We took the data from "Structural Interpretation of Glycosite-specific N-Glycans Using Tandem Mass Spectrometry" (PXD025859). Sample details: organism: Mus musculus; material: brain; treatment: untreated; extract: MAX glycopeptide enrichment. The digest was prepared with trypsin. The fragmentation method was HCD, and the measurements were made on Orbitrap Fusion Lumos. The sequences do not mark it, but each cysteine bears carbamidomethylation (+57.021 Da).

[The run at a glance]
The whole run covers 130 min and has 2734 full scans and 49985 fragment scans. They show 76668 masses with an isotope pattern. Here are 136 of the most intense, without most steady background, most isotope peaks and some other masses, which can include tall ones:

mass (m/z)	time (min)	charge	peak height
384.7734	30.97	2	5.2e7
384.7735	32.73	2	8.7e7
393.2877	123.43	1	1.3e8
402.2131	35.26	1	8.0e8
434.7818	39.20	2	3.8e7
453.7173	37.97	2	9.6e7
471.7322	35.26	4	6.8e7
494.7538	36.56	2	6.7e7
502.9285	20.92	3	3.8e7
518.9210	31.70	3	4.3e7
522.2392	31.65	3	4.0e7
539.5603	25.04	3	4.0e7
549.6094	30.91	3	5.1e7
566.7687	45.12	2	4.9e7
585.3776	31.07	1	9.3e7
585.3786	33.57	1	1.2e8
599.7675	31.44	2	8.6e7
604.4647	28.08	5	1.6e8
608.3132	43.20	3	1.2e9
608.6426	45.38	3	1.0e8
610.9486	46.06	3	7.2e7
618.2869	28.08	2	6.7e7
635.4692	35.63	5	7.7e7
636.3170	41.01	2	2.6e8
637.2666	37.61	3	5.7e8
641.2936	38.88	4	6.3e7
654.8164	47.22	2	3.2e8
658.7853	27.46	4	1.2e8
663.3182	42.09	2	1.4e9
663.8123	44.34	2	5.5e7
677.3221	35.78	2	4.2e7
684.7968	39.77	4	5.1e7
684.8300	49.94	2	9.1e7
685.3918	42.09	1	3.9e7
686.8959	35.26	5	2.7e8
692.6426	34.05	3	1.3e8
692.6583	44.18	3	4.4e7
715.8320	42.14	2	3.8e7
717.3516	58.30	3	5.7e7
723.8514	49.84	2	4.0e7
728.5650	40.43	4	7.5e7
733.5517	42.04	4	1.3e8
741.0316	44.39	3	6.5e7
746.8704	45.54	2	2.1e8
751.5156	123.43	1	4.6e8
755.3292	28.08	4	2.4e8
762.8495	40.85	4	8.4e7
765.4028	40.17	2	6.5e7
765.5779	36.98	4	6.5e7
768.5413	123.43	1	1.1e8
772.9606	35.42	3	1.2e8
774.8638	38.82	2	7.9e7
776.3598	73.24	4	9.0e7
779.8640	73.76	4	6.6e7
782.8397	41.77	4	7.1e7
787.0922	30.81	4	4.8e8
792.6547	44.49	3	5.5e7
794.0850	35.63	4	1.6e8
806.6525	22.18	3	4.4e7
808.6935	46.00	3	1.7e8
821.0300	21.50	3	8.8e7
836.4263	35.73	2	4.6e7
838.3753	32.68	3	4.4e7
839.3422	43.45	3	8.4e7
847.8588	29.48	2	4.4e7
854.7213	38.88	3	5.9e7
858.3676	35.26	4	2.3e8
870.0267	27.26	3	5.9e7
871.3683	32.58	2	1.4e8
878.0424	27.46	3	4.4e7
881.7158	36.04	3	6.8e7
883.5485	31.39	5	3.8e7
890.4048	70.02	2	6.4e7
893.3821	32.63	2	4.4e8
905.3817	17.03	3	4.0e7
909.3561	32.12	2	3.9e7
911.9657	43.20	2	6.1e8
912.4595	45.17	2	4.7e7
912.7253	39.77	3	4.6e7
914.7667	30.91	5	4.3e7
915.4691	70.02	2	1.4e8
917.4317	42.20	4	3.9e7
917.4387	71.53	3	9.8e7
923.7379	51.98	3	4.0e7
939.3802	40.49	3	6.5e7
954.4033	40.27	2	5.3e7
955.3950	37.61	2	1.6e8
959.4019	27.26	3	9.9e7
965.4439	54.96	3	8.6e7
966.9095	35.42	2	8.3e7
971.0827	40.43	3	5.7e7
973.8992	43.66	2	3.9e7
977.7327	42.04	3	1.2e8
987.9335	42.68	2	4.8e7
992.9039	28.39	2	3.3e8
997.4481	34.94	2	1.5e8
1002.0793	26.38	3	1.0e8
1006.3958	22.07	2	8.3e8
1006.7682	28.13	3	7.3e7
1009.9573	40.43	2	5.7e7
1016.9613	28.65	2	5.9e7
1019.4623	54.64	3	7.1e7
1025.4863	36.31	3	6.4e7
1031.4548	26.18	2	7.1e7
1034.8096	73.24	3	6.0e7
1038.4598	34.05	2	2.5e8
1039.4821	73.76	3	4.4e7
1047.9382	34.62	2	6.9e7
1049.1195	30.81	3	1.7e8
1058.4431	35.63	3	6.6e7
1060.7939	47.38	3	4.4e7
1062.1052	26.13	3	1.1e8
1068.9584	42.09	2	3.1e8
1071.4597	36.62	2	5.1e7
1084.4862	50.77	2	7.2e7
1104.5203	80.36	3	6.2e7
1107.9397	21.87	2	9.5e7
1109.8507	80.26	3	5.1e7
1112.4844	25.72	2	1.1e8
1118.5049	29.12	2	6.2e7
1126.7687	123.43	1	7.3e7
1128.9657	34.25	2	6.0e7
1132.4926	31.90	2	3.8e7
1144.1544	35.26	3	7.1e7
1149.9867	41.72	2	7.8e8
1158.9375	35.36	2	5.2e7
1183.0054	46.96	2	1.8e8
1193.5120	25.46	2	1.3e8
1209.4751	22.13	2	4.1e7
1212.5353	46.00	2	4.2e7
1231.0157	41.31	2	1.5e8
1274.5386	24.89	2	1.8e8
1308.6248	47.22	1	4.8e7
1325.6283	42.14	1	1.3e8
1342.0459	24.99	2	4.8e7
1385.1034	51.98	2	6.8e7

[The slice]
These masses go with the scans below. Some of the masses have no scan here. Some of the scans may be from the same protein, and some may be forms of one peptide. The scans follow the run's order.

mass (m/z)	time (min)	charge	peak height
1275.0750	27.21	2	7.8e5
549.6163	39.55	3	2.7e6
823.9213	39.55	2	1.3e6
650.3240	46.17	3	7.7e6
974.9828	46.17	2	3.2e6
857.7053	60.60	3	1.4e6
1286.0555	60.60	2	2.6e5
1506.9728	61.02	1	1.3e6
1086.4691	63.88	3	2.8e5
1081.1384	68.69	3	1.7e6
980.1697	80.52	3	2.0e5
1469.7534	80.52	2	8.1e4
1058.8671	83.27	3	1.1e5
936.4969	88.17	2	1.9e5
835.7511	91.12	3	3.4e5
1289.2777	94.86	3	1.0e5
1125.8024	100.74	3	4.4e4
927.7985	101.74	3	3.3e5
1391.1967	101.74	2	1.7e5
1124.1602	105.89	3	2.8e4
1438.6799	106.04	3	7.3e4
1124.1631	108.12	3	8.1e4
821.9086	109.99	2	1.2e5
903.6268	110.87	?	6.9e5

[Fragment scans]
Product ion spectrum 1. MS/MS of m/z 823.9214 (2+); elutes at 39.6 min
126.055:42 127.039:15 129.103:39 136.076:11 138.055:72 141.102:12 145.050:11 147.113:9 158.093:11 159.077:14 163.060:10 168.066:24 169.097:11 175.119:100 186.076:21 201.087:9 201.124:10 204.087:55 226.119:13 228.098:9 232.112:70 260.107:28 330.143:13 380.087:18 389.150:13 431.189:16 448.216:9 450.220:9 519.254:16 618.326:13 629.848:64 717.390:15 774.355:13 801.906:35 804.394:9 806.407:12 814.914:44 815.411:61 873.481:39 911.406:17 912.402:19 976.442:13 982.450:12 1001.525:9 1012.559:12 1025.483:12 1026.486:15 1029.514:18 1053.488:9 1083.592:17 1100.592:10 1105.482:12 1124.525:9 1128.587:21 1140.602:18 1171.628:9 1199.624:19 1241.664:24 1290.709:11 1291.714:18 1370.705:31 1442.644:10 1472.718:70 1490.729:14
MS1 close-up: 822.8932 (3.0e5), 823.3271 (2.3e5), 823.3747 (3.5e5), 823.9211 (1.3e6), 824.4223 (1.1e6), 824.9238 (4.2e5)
Candidates:
  CVEGTARGVVVATGDR (confidence 0.99)
Protein: Sodium/potassium-transporting ATPase subunit alpha-3 (Atp1a3, Q6PIC6)
Annotated peaks:
158.093 y_1-NH3
159.077 GT internal
175.119 y_1
232.112 a_2
260.107 b_2
330.143 y_3-NH3
389.150 b_3
431.189 y_4-NH3
448.216 y_4
519.254 y_5
618.326 y_6
629.848 y_13++
717.390 y_7
774.355 b_7
814.914 precursor-H2O++
815.411 precursor-NH3++
873.481 y_9
1001.525 a_10
1012.559 y_10-NH3
1029.514 b_10
1083.592 y_11-NH3
1100.592 a_11
1128.587 b_11
1171.628 a_12
1199.624 b_12
1241.664 y_13-NH3
1370.705 y_14-NH3
1472.718 b_15

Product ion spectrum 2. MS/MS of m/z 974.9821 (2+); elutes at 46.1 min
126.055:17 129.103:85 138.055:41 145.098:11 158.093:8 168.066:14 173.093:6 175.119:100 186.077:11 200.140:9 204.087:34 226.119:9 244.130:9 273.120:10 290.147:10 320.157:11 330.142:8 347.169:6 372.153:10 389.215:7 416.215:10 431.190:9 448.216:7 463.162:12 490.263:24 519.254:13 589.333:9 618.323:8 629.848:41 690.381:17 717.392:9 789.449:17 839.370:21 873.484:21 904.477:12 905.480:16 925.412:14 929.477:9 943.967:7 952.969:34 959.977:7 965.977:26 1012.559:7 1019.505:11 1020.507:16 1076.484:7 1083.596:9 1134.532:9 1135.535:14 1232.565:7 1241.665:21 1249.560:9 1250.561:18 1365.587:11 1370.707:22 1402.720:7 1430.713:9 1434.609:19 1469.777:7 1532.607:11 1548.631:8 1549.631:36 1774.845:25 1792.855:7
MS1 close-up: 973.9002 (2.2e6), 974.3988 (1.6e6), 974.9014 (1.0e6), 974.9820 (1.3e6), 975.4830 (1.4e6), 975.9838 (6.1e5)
Compared with scan 1, this peptide measures about 302.12 Da heavier. Recurring here: that scan's y_1, y_4, y_5, y_6, y_7, y_9 and y_13++. Moved by the same mass: that scan's b_7 to 1076.484 (b_10 here), b_11 to 1430.713 (b_14 here), b_15 to 1774.845 (b_18 here).
Candidates:
  STNCVEGTARGVVVATGDR (confidence 0.99)
Protein: Sodium/potassium-transporting ATPase subunit alpha-3 (Atp1a3, Q6PIC6)
Annotated peaks:
158.093 y_1-NH3
175.119 y_1
273.120 y_2-NH3
290.147 y_2
330.142 y_3-NH3
347.169 y_3
431.190 y_4-NH3
448.216 y_4
463.162 b_4
519.254 y_5
618.323 y_6
629.848 y_13++
717.392 y_7
873.484 y_9
965.977 precursor-H2O++
1012.559 y_10-NH3
1076.484 b_10
1083.596 y_11-NH3
1232.565 b_12
1241.665 y_13-NH3
1370.707 y_14-NH3
1402.720 a_14
1430.713 b_14
1469.777 y_15-NH3
1774.845 b_18

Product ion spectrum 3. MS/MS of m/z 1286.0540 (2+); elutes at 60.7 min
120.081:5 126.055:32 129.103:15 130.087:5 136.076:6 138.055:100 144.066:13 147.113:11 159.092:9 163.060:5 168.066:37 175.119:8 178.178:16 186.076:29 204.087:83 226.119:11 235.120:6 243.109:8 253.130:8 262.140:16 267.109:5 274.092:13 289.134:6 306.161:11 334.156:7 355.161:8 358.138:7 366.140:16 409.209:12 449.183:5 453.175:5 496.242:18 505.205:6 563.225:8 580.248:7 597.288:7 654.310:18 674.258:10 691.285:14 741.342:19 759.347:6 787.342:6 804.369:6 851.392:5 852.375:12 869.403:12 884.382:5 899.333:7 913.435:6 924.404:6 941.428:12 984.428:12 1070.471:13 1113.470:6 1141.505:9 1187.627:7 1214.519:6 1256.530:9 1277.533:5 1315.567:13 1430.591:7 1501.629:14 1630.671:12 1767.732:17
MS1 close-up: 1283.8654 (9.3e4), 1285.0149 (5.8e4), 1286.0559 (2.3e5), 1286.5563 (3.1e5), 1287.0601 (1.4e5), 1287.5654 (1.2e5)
Candidates:
  WFDNQIHEADTTEDQSGTSFDK (confidence 0.99)
Protein: Sodium/potassium-transporting ATPase subunit alpha-3 (Atp1a3, Q6PIC6)
Annotated peaks:
120.081 immonium F
129.103 y_1-H2O
130.087 y_1-NH3
147.113 y_1
159.092 immonium W
243.109 NQ internal
262.140 y_2
267.109 HE internal
306.161 a_2
334.156 b_2
358.138 DNQ internal
409.209 y_3
449.183 b_3
453.175 HEAD internal
496.242 y_4
505.205 FDNQ internal
563.225 b_4
597.288 y_5
654.310 y_6
674.258 b_5-NH3
691.285 b_5
741.342 y_7
787.342 b_6-NH3
804.369 b_6
851.392 y_8-H2O
852.375 y_8-NH3
869.403 y_8
913.435 a_7
924.404 b_7-NH3
941.428 b_7
984.428 y_9
1070.471 b_8
1113.470 y_10
1141.505 b_9
1214.519 y_11
1256.530 b_10
1277.533 precursor-NH3++
1315.567 y_12
1430.591 y_13
1501.629 y_14
1630.671 y_15
1767.732 y_16

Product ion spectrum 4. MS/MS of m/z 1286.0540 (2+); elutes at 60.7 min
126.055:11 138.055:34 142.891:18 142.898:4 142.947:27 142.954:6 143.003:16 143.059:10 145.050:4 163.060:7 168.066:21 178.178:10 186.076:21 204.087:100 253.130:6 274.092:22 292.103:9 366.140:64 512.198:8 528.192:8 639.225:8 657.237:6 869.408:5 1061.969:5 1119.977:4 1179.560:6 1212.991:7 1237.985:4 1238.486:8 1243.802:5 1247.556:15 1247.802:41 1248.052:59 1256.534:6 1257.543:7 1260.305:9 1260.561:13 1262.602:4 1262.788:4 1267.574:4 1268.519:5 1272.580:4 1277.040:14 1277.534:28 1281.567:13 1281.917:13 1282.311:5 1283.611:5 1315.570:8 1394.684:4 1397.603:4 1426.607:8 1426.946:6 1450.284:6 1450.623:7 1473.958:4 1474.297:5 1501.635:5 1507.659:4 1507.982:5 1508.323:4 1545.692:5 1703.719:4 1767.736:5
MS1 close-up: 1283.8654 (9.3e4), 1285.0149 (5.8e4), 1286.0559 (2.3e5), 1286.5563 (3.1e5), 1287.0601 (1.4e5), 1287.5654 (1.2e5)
The same precursor as scan 3 and at about the same time. Recurring here: that scan's b_10, y_8, y_12, y_14 and y_16.
Candidates:
  WFDNQIHEADTTEDQSGTSFDK (confidence 0.70)
Protein: Sodium/potassium-transporting ATPase subunit alpha-3 (Atp1a3, Q6PIC6), if the peptide is right
Annotated peaks:
869.408 y_8
1061.969 y_19++
1212.991 b_21++
1256.534 b_10
1257.543 b_10 iso1
1277.040 precursor-H2O++
1277.534 precursor-NH3++
1315.570 y_12
1501.635 y_14
1767.736 y_16

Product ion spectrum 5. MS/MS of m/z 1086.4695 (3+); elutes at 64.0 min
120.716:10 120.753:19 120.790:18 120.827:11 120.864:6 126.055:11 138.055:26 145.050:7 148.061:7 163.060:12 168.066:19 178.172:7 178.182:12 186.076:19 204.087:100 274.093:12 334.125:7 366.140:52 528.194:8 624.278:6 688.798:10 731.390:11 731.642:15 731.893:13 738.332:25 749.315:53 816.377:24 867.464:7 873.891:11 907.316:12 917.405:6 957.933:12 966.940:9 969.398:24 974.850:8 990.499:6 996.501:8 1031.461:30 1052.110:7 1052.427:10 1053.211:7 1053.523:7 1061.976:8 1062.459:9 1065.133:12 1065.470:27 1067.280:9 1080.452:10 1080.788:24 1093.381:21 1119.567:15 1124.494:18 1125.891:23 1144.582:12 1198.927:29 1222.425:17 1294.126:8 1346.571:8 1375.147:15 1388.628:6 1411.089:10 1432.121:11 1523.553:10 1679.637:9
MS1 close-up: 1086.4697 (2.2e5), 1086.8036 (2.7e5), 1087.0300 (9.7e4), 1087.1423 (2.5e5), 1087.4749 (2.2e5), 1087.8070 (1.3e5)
Candidates:
  MTVAHM(ox)WFDNQIHEADTTEDQSGTSFDK (confidence 0.50)
  M(ox)TVAHMWFDNQIHEADTTEDQSGTSFDK (confidence 0.10)
  CVWGPSYWCQNMETAARCNAVDHCKR with an M+1 precursor (confidence 0.10)
Protein: Sodium/potassium-transporting ATPase subunit alpha-3 (Atp1a3, Q6PIC6), if the peptide is right
Annotated peaks for the leading candidate:
1061.976 y_19++
1065.133 precursor-CH4SO+++
1065.470 precursor-CH4SO+++ iso1
1080.452 precursor-H2O+++
1080.788 precursor-NH3+++

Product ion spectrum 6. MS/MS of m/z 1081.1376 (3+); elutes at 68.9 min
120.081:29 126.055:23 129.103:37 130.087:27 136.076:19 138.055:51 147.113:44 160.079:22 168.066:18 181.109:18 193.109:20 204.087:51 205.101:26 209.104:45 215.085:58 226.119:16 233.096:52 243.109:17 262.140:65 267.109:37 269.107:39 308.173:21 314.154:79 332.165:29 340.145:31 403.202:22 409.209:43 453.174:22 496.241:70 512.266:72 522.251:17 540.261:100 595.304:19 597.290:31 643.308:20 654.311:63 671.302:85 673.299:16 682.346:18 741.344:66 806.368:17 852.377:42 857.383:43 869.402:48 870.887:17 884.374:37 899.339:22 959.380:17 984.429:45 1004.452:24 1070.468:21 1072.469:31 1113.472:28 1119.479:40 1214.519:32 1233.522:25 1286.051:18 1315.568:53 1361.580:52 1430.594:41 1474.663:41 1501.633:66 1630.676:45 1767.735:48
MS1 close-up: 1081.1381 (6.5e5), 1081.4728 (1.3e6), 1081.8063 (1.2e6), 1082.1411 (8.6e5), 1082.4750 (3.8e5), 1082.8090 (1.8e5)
Relative to scan 3, the neutral mass is about 670.30 Da heavier. Shared peaks include scan 3's y_9, y_10, y_11, y_12, y_13, y_14, y_15 and y_16. Moved by the same mass: scan 3's b_2 to 1004.452 (b_8 here), b_3 to 1119.479 (b_9 here), b_4 to 1233.522 (b_10 here), b_5 to 1361.580 (b_11 here), b_6 to 1474.663 (b_12 here).
Candidates:
  MTVAHMWFDNQIHEADTTEDQSGTSFDK (confidence 0.99)
Protein: Sodium/potassium-transporting ATPase subunit alpha-3 (Atp1a3, Q6PIC6)
Annotated peaks:
120.081 immonium F
129.103 y_1-H2O
130.087 y_1-NH3
147.113 y_1
181.109 AH-CO internal
205.101 a_2
209.104 AH internal
215.085 b_2-H2O
233.096 b_2
243.109 NQ internal
262.140 y_2
267.109 HE internal
269.107 HM internal
308.173 VAH internal
314.154 b_3-H2O
332.165 b_3
340.145 AHM internal
403.202 b_4
409.209 y_3
453.174 HEAD internal
496.241 y_4
512.266 a_5
522.251 b_5-H2O
540.261 b_5
597.290 y_5
643.308 a_6
654.311 y_6
671.302 b_6
741.344 y_7
806.368 b_13++
852.377 y_8-NH3
857.383 b_7
869.402 y_8
870.887 b_14++
884.374 y_16++
984.429 y_9
1004.452 b_8
1113.472 y_10
1119.479 b_9
1214.519 y_11
1233.522 b_10
1286.051 y_22++
1315.568 y_12
1361.580 b_11
1430.594 y_13
1474.663 b_12
1501.633 y_14
1630.676 y_15
1767.735 y_16

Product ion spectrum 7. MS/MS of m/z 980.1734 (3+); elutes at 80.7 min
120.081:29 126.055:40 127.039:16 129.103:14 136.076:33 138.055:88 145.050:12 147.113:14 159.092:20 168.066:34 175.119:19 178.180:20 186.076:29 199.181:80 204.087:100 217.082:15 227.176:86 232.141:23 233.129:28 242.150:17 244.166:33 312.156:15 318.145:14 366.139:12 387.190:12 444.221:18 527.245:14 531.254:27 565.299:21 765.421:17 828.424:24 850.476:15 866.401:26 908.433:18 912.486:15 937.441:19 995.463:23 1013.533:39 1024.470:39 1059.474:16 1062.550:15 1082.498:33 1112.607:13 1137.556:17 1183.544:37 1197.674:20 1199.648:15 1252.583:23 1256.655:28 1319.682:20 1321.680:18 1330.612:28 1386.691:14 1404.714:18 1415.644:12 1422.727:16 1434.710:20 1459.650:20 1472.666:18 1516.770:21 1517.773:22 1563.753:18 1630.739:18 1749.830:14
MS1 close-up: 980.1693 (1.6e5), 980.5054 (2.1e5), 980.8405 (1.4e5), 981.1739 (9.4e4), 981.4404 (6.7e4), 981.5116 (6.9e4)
Candidates:
  ILLDQGQTHSVETPYGSVTFTVYGTPK (confidence 0.90)
Protein: Protein NDRG2 (Ndrg2, Q9QYG0)
Annotated peaks:
120.081 immonium F
129.103 y_1-H2O
136.076 immonium Y
147.113 y_1
199.181 a_2
227.176 b_2
244.166 y_2
318.145 PYG internal
565.299 y_5
765.421 y_7
912.486 y_8
1013.533 y_9
1112.607 y_10
1256.655 y_12
1321.680 b_12
1404.714 b_13-H2O
1422.727 b_13
1516.770 y_14
1517.773 y_14 iso1

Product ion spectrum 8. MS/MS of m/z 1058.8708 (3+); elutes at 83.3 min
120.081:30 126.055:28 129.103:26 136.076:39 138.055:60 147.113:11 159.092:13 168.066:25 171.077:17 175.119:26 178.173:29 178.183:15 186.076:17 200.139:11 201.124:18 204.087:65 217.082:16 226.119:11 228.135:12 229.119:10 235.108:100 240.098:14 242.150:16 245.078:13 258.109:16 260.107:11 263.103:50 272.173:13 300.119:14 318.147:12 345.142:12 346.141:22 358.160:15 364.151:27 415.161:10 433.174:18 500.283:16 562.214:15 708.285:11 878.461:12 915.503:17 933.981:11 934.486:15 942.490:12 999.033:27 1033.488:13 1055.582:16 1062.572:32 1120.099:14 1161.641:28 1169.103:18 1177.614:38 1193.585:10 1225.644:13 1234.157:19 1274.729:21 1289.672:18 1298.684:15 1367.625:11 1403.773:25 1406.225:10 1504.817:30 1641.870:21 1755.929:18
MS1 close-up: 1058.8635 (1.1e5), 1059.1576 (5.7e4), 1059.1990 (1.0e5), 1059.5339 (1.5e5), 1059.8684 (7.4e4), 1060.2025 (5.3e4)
Candidates:
  DFTSEQIDEILQNHTEIVFARTSPQQK (confidence 0.99)
Protein: Sodium/potassium-transporting ATPase subunit alpha-3 (Atp1a3, Q6PIC6)
Annotated peaks:
120.081 immonium F
129.103 y_1-H2O
147.113 y_1
201.124 ID-CO internal
217.082 SE internal
226.119 PQ internal
229.119 ID internal
235.108 a_2
240.098 EQ-H2O internal
242.150 QI internal
245.078 DE internal
258.109 EQ internal
263.103 b_2
345.142 SEQ internal
346.141 b_3-H2O
358.160 IDE internal
364.151 b_3
433.174 b_4-H2O
500.283 y_4
562.214 b_5-H2O
708.285 b_6
878.461 y_15++
915.503 y_8
933.981 y_16-NH3++
934.486 y_16-NH3++ iso1
942.490 y_16++
999.033 y_17++
1055.582 y_18++
1062.572 y_9
1120.099 y_19++
1161.641 y_10
1169.103 y_20-NH3++
1177.614 y_20++
1225.644 y_21-NH3++
1234.157 y_21++
1274.729 y_11
1289.672 y_22-NH3++
1403.773 y_12
1406.225 y_24++
1504.817 y_13
1641.870 y_14
1755.929 y_15

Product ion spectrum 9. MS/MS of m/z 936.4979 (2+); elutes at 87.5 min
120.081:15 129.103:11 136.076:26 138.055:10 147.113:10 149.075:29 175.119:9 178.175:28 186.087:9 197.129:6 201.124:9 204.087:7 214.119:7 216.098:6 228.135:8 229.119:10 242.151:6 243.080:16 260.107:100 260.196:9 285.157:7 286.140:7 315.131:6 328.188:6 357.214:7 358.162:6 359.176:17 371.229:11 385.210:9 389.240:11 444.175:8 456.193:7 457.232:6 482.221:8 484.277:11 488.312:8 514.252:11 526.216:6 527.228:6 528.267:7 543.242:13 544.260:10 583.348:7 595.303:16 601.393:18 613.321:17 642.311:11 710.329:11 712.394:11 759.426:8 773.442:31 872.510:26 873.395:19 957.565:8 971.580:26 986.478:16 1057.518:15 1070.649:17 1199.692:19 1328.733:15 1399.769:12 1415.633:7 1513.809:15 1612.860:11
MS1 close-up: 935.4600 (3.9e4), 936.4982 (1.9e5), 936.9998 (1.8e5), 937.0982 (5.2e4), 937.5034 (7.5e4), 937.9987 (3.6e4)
Candidates:
  MQVNAEEVVVGDLVEIK (confidence 0.99)
Protein: Sodium/potassium-transporting ATPase subunit alpha-3 (Atp1a3, Q6PIC6)
Annotated peaks:
129.103 y_1-H2O
147.113 y_1
186.087 NA internal
201.124 EV-CO internal
214.119 VN internal
228.135 QV internal
229.119 EV internal
243.080 b_2-NH3
260.107 b_2
260.196 y_2
285.157 VNA internal
286.140 GDL internal
315.131 NAE internal
328.188 EVV internal
358.162 EEV internal
359.176 b_3
371.229 y_3-H2O
385.210 VGDL internal
389.240 y_3
444.175 NAEE internal
456.193 b_4-NH3
457.232 EEVV internal
488.312 y_4
527.228 b_5-NH3
544.260 b_5
601.393 y_5
773.442 y_7
872.510 y_8
971.580 y_9
1070.649 y_10
1199.692 y_11
1328.733 y_12
1399.769 y_13
1513.809 y_14

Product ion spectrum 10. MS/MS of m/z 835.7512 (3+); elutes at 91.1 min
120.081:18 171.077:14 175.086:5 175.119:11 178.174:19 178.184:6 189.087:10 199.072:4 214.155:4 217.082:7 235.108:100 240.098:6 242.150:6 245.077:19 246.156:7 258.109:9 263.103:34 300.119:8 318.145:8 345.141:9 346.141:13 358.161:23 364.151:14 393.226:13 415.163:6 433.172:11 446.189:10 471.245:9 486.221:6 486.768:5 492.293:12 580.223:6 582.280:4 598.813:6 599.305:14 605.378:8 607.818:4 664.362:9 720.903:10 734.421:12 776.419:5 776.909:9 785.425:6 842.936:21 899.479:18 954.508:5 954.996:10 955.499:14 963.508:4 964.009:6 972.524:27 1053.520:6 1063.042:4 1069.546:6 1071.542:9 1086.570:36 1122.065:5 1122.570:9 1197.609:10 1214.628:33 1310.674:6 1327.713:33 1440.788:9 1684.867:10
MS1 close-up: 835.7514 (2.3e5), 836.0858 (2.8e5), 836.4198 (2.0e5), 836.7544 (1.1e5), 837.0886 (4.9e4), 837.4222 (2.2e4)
Against scan 8, the neutral mass is about 669.36 Da lighter. Recurring here: scan 8's b_2 and b_3. Shifted by that mass: scan 8's y_10 to 492.293 (y_4 here), y_11 to 605.378 (y_5 here), y_12 to 734.421 (y_6 here), y_14 to 972.524 (y_8 here), y_15 to 1086.570 (y_9 here).
Candidates:
  DFTSEQIDEILQNHTEIVFAR (confidence 0.99)
Protein: Sodium/potassium-transporting ATPase subunit alpha-3 (Atp1a3, Q6PIC6)
Annotated peaks:
120.081 immonium F
171.077 TS-H2O internal
175.119 y_1
189.087 TS internal
199.072 SE-H2O internal
214.155 QI-CO internal
217.082 SE internal
235.108 a_2
240.098 EQ-H2O internal
242.150 QI internal
245.077 DE internal
246.156 y_2
258.109 EQ internal
263.103 b_2
345.141 SEQ internal
346.141 b_3-H2O
358.161 IDE internal
364.151 b_3
393.226 y_3
433.172 b_4-H2O
446.189 TSEQ internal
471.245 IDEI internal
486.221 EQID internal
486.768 y_8++
492.293 y_4
580.223 b_5
598.813 y_10-H2O++
599.305 y_10-NH3++
605.378 y_5
607.818 y_10++
664.362 y_11++
720.903 y_12++
734.421 y_6
776.419 y_13-H2O++
776.909 y_13-NH3++
785.425 y_13++
842.936 y_14++
899.479 y_15++
954.508 y_8-H2O
954.996 y_16-NH3++
955.499 y_8-NH3
963.508 y_16++
964.009 y_16++ iso1
972.524 y_8
1063.042 y_18-NH3++
1069.546 y_9-NH3
1071.542 y_18++
1086.570 y_9
1122.065 y_19++
1122.570 y_19++ iso1
1197.609 y_10-NH3
1214.628 y_10
1327.713 y_11
1440.788 y_12
1684.867 y_14

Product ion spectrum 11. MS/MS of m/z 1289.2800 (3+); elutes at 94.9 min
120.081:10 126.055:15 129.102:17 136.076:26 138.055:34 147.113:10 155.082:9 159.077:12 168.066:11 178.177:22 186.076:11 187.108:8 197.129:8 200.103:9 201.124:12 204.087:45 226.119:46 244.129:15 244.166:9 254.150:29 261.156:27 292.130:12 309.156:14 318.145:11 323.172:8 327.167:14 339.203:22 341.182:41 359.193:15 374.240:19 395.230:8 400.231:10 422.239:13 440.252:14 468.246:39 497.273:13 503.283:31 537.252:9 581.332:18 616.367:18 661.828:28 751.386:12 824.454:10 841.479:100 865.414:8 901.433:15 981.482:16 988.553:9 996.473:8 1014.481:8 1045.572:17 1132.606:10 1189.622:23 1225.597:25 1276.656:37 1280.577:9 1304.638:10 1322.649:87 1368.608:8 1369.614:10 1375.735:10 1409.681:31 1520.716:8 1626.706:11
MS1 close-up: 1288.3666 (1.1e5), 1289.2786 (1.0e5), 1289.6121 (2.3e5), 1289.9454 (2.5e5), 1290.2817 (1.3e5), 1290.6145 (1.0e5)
Candidates:
  GTISVGVDATDLFDRYDEEYEDVSGSGFPQIEINK (confidence 0.90)
Protein: DnaJ homolog subfamily C member 11 (Dnajc11, Q5U458)
Annotated peaks:
120.081 immonium F
129.102 y_1-H2O
136.076 immonium Y
147.113 y_1
159.077 b_2
187.108 SV internal
201.124 IS internal
226.119 PQ internal
244.129 y_2-NH3
244.166 a_3
254.150 b_3-H2O
261.156 y_2
292.130 SGF internal
339.203 PQI internal
341.182 b_4-H2O
359.193 b_4
374.240 y_3
440.252 b_5-H2O
468.246 PQIE internal
497.273 b_6-H2O
503.283 y_4
581.332 PQIEI internal
616.367 y_5
824.454 y_7-NH3
841.479 y_7
988.553 y_8
1045.572 y_9
1132.606 y_10
1189.622 y_11
1276.656 b_13
1375.735 y_13

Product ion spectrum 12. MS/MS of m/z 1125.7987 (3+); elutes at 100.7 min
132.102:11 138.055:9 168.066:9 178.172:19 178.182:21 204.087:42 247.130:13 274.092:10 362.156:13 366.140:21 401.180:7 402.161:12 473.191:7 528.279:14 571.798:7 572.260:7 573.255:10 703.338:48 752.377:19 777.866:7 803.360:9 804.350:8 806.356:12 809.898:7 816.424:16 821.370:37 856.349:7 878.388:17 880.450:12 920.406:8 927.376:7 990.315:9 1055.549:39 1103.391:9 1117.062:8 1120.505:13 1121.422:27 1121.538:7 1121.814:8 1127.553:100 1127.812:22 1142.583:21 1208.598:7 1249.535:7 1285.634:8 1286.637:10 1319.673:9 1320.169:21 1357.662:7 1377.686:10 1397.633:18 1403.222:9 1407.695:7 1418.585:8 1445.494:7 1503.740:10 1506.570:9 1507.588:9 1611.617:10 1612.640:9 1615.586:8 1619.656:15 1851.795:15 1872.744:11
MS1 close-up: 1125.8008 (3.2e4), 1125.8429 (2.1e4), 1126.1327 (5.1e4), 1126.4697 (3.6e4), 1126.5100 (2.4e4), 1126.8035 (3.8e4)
Candidates:
  INEM(ox)DTFGPGDDDEIVFDDIGDDDEDIDDI (confidence 0.60)
Protein: Eukaryotic translation initiation factor 4C (Eif1ad11, J3QQ02), if the peptide is right
Annotated peaks:
132.102 y_1
247.130 y_2
362.156 y_3
572.260 y_5-H2O
803.360 b_7-CH4SO
1103.391 y_10-H2O
1121.422 y_10
1611.617 y_14

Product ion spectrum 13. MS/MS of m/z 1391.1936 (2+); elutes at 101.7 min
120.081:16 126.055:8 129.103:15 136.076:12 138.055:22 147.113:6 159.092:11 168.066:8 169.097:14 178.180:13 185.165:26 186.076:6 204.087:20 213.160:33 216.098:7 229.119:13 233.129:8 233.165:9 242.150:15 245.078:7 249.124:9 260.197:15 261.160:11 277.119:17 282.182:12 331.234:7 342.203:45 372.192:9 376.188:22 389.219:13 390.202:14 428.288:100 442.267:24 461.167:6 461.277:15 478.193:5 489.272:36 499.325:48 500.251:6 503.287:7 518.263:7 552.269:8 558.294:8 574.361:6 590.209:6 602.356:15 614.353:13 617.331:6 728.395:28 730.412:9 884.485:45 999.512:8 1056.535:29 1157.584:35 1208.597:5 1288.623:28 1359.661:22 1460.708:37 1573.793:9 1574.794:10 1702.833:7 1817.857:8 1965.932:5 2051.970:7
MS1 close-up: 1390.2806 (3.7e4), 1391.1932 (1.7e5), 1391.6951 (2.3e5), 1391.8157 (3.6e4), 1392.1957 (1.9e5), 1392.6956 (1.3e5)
Candidates:
  IVEFLQSFDEITAMTGDGVNDAPALK (confidence 0.99)
Protein: Sarcoplasmic/endoplasmic reticulum calcium ATPase 2 (Atp2a2, O55143) (or a close relative)
Annotated peaks:
120.081 immonium F
129.103 y_1-H2O
147.113 y_1
169.097 AP internal
185.165 a_2
213.160 b_2
216.098 QS internal
229.119 VE internal
233.165 FL-CO internal
242.150 LQ internal
245.078 DE internal
249.124 EF-CO internal
260.197 y_2
261.160 FL internal
277.119 EF internal
282.182 PAL internal
331.234 y_3
342.203 b_3
372.192 EFL-H2O internal
376.188 VEF internal
389.219 FLQ internal
390.202 EFL internal
428.288 y_4
461.277 a_4
478.193 QSFD internal
489.272 b_4
499.325 y_5
518.263 EFLQ internal
574.361 a_5
602.356 b_5
614.353 y_6
728.395 y_7
730.412 b_6
884.485 y_9
999.512 y_10
1056.535 y_11
1157.584 y_12
1288.623 y_13
1359.661 y_14
1460.708 y_15
1573.793 y_16
1574.794 y_16 iso1
1702.833 y_17
1817.857 y_18
2051.970 y_20

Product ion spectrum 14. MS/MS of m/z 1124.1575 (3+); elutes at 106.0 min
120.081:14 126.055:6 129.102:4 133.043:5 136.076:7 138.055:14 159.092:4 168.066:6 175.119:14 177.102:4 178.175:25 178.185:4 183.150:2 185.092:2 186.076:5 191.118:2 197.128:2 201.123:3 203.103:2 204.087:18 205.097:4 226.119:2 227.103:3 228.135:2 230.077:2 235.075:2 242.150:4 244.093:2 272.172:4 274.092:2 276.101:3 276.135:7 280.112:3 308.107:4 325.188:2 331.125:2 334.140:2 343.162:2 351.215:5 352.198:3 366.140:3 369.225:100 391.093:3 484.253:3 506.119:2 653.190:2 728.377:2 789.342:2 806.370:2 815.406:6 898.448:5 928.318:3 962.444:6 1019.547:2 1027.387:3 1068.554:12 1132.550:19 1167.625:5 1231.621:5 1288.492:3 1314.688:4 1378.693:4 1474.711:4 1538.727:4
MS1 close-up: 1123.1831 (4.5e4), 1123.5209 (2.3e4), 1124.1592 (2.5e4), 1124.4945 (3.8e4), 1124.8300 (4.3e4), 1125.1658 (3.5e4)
Candidates:
  GFAFDCDDVNFTTDNLCFVGLM(ox)SMIDPPR (confidence 0.99)
Protein: Sodium/potassium-transporting ATPase subunit alpha-3 (Atp1a3, Q6PIC6)
Annotated peaks:
120.081 immonium F
133.043 immonium C(cam)
175.119 y_1
177.102 a_2
185.092 TT-H2O internal
203.103 TT internal
205.097 b_2
228.135 NL internal
230.077 DN internal
235.075 M(ox)S internal
272.172 y_2
276.135 b_3
280.112 CF-CO internal
308.107 CF internal
331.125 TDN internal
334.140 AFD internal
343.162 DNL internal
351.215 y_3-H2O
352.198 y_3-NH3
369.225 y_3
391.093 DCD internal
484.253 y_4
506.119 DCDD internal
728.377 y_6
815.406 y_7
898.448 y_8-CH4SO
928.318 b_8
962.444 y_8
1027.387 b_9
1068.554 y_10-CH4SO
1132.550 y_10
1167.625 y_11-CH4SO
1231.621 y_11
1288.492 b_11
1314.688 y_12-CH4SO
1378.693 y_12
1474.711 y_13-CH4SO
1538.727 y_13

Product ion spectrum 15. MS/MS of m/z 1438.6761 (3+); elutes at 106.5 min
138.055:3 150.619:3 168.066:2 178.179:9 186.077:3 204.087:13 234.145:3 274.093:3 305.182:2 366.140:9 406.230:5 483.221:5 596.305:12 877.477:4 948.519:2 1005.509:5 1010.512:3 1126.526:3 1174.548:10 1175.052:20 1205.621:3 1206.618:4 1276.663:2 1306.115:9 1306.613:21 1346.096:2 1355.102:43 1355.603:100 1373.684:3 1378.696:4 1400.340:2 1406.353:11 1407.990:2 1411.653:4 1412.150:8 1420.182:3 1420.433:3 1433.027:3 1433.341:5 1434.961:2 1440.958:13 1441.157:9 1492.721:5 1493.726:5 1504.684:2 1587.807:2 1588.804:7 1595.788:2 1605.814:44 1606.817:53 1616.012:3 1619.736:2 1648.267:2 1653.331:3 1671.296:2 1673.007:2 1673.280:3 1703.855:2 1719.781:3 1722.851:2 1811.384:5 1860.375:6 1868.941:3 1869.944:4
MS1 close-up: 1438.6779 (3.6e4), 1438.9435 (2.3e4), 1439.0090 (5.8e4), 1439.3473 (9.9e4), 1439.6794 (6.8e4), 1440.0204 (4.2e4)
Candidates: unidentified

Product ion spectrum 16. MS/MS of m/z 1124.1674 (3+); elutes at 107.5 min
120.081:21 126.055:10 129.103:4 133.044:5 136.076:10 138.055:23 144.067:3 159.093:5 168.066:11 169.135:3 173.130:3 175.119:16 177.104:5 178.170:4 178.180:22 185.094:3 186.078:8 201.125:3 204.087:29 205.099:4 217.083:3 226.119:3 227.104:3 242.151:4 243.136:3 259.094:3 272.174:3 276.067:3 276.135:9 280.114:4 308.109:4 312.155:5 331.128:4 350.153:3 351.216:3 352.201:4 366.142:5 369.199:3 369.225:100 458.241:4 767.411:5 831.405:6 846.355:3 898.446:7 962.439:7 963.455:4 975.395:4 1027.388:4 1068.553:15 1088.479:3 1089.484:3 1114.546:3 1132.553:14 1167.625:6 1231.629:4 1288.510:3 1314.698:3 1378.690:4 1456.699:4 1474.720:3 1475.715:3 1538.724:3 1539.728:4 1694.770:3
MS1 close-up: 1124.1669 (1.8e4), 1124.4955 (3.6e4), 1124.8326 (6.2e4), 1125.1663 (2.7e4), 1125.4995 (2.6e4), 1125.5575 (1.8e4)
The same precursor as scan 14, but 2 min later. A modification may sit on another residue here, which would move the fragments between the two sites. Shared peaks include scan 14's y_1, y_2, y_3, y_8, y_10, y_11, y_12 and y_13.
Candidates:
  GFAFDCDDVNFTTDNLCFVGLMSM(ox)IDPPR (confidence 0.90)
Protein: Sodium/potassium-transporting ATPase subunit alpha-3 (Atp1a3, Q6PIC6)
Annotated peaks:
120.081 immonium F
133.044 immonium C(cam)
175.119 y_1
177.104 a_2
205.099 b_2
217.083 TD internal
272.174 y_2
276.067 DC internal
276.135 b_3
280.114 CF-CO internal
308.109 CF internal
331.128 TDN internal
351.216 y_3-H2O
352.201 y_3-NH3
369.225 y_3
767.411 y_7-CH4SO
831.405 y_7
898.446 y_8-CH4SO
962.439 y_8
1027.388 b_9
1068.553 y_10-CH4SO
1114.546 y_10-H2O
1132.553 y_10
1167.625 y_11-CH4SO
1231.629 y_11
1288.510 b_11
1314.698 y_12-CH4SO
1378.690 y_12
1474.720 y_13-CH4SO
1475.715 y_13-CH4SO iso1
1538.724 y_13
1539.728 y_13 iso1

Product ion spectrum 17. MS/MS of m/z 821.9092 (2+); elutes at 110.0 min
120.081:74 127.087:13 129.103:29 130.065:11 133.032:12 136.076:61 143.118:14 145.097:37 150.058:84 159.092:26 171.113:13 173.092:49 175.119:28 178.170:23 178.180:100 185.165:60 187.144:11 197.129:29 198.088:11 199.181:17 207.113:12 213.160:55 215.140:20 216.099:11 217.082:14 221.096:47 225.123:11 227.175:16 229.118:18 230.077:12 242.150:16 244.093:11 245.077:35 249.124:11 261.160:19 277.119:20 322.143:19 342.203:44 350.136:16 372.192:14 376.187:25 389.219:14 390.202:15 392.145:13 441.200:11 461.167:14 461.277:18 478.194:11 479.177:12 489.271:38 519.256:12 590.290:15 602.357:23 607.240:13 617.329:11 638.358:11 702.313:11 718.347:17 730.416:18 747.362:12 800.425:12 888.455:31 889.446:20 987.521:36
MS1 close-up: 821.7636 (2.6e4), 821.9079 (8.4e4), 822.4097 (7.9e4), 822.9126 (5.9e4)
Relative to scan 13, this peptide measures about 1138.57 Da lighter. The peaks in common include that scan's b_2, b_3, b_4, b_5 and b_6. Moved by the same mass: that scan's y_13 to 150.058 (y_1 here), y_14 to 221.096 (y_2 here), y_15 to 322.143 (y_3 here).
Candidates:
  IVEFLQSFDEITAM (confidence 0.99)
Protein: Sarcoplasmic/endoplasmic reticulum calcium ATPase 2 (Atp2a2, O55143) (or a close relative)
Annotated peaks:
120.081 immonium F
150.058 y_1
185.165 a_2
213.160 b_2
221.096 y_2
322.143 y_3
342.203 b_3
350.136 SFD internal
372.192 EFL-H2O internal
376.187 VEF internal
389.219 FLQ internal
390.202 EFL internal
392.145 FDE internal
461.277 a_4
478.194 QSFD internal
479.177 SFDE internal
489.271 b_4
602.357 b_5
730.416 b_6
800.425 b_7-NH3

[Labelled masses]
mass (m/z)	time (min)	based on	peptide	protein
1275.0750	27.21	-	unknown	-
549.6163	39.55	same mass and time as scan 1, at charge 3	CVEGTARGVVVATGDR	Atp1a3
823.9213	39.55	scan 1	CVEGTARGVVVATGDR	Atp1a3
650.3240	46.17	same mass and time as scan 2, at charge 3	STNCVEGTARGVVVATGDR	Atp1a3
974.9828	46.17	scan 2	STNCVEGTARGVVVATGDR	Atp1a3
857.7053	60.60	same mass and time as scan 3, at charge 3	WFDNQIHEADTTEDQSGTSFDK	Atp1a3
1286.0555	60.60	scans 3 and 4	WFDNQIHEADTTEDQSGTSFDK	Atp1a3
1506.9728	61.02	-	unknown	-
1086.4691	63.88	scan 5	MTVAHM(ox)WFDNQIHEADTTEDQSGTSFDK (only a guess)	Atp1a3, if the peptide is right
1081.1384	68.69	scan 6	MTVAHMWFDNQIHEADTTEDQSGTSFDK	Atp1a3
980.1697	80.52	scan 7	ILLDQGQTHSVETPYGSVTFTVYGTPK	Ndrg2
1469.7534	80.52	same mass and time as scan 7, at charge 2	ILLDQGQTHSVETPYGSVTFTVYGTPK	Ndrg2
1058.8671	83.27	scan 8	DFTSEQIDEILQNHTEIVFARTSPQQK	Atp1a3
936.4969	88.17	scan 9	MQVNAEEVVVGDLVEIK	Atp1a3
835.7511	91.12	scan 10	DFTSEQIDEILQNHTEIVFAR	Atp1a3
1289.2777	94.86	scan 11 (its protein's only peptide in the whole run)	GTISVGVDATDLFDRYDEEYEDVSGSGFPQIEINK	Dnajc11 (rests on one peptide)
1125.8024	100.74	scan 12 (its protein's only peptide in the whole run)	INEM(ox)DTFGPGDDDEIVFDDIGDDDEDIDDI (uncertain)	Eif1ad11, if the peptide is right (rests on one peptide)
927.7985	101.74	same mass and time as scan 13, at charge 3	IVEFLQSFDEITAMTGDGVNDAPALK	Atp2a2 (or a close relative)
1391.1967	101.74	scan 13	IVEFLQSFDEITAMTGDGVNDAPALK	Atp2a2 (or a close relative)
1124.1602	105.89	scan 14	GFAFDCDDVNFTTDNLCFVGLM(ox)SMIDPPR	Atp1a3
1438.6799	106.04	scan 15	unknown	-
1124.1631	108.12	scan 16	GFAFDCDDVNFTTDNLCFVGLMSM(ox)IDPPR	Atp1a3
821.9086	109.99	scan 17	IVEFLQSFDEITAM	Atp2a2 (or a close relative)
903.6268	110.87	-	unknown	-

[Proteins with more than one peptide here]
- Scans 1, 2, 3, 6, 8, 9, 10, 14 and 16: 8 peptides of Sodium/potassium-transporting ATPase subunit alpha-3 (Atp1a3, Q6PIC6). These scans cover residues 168-184, 236-254, 376-403, 558-586 and 662-688 of its 1013 residues. Scans 4 and 5 may belong here too.
- Scans 13 and 17: 2 peptides of Sarcoplasmic/endoplasmic reticulum calcium ATPase 2 (Atp2a2, O55143). These scans cover residues 686-711 of its 1044 residues. Each could also come from a close relative.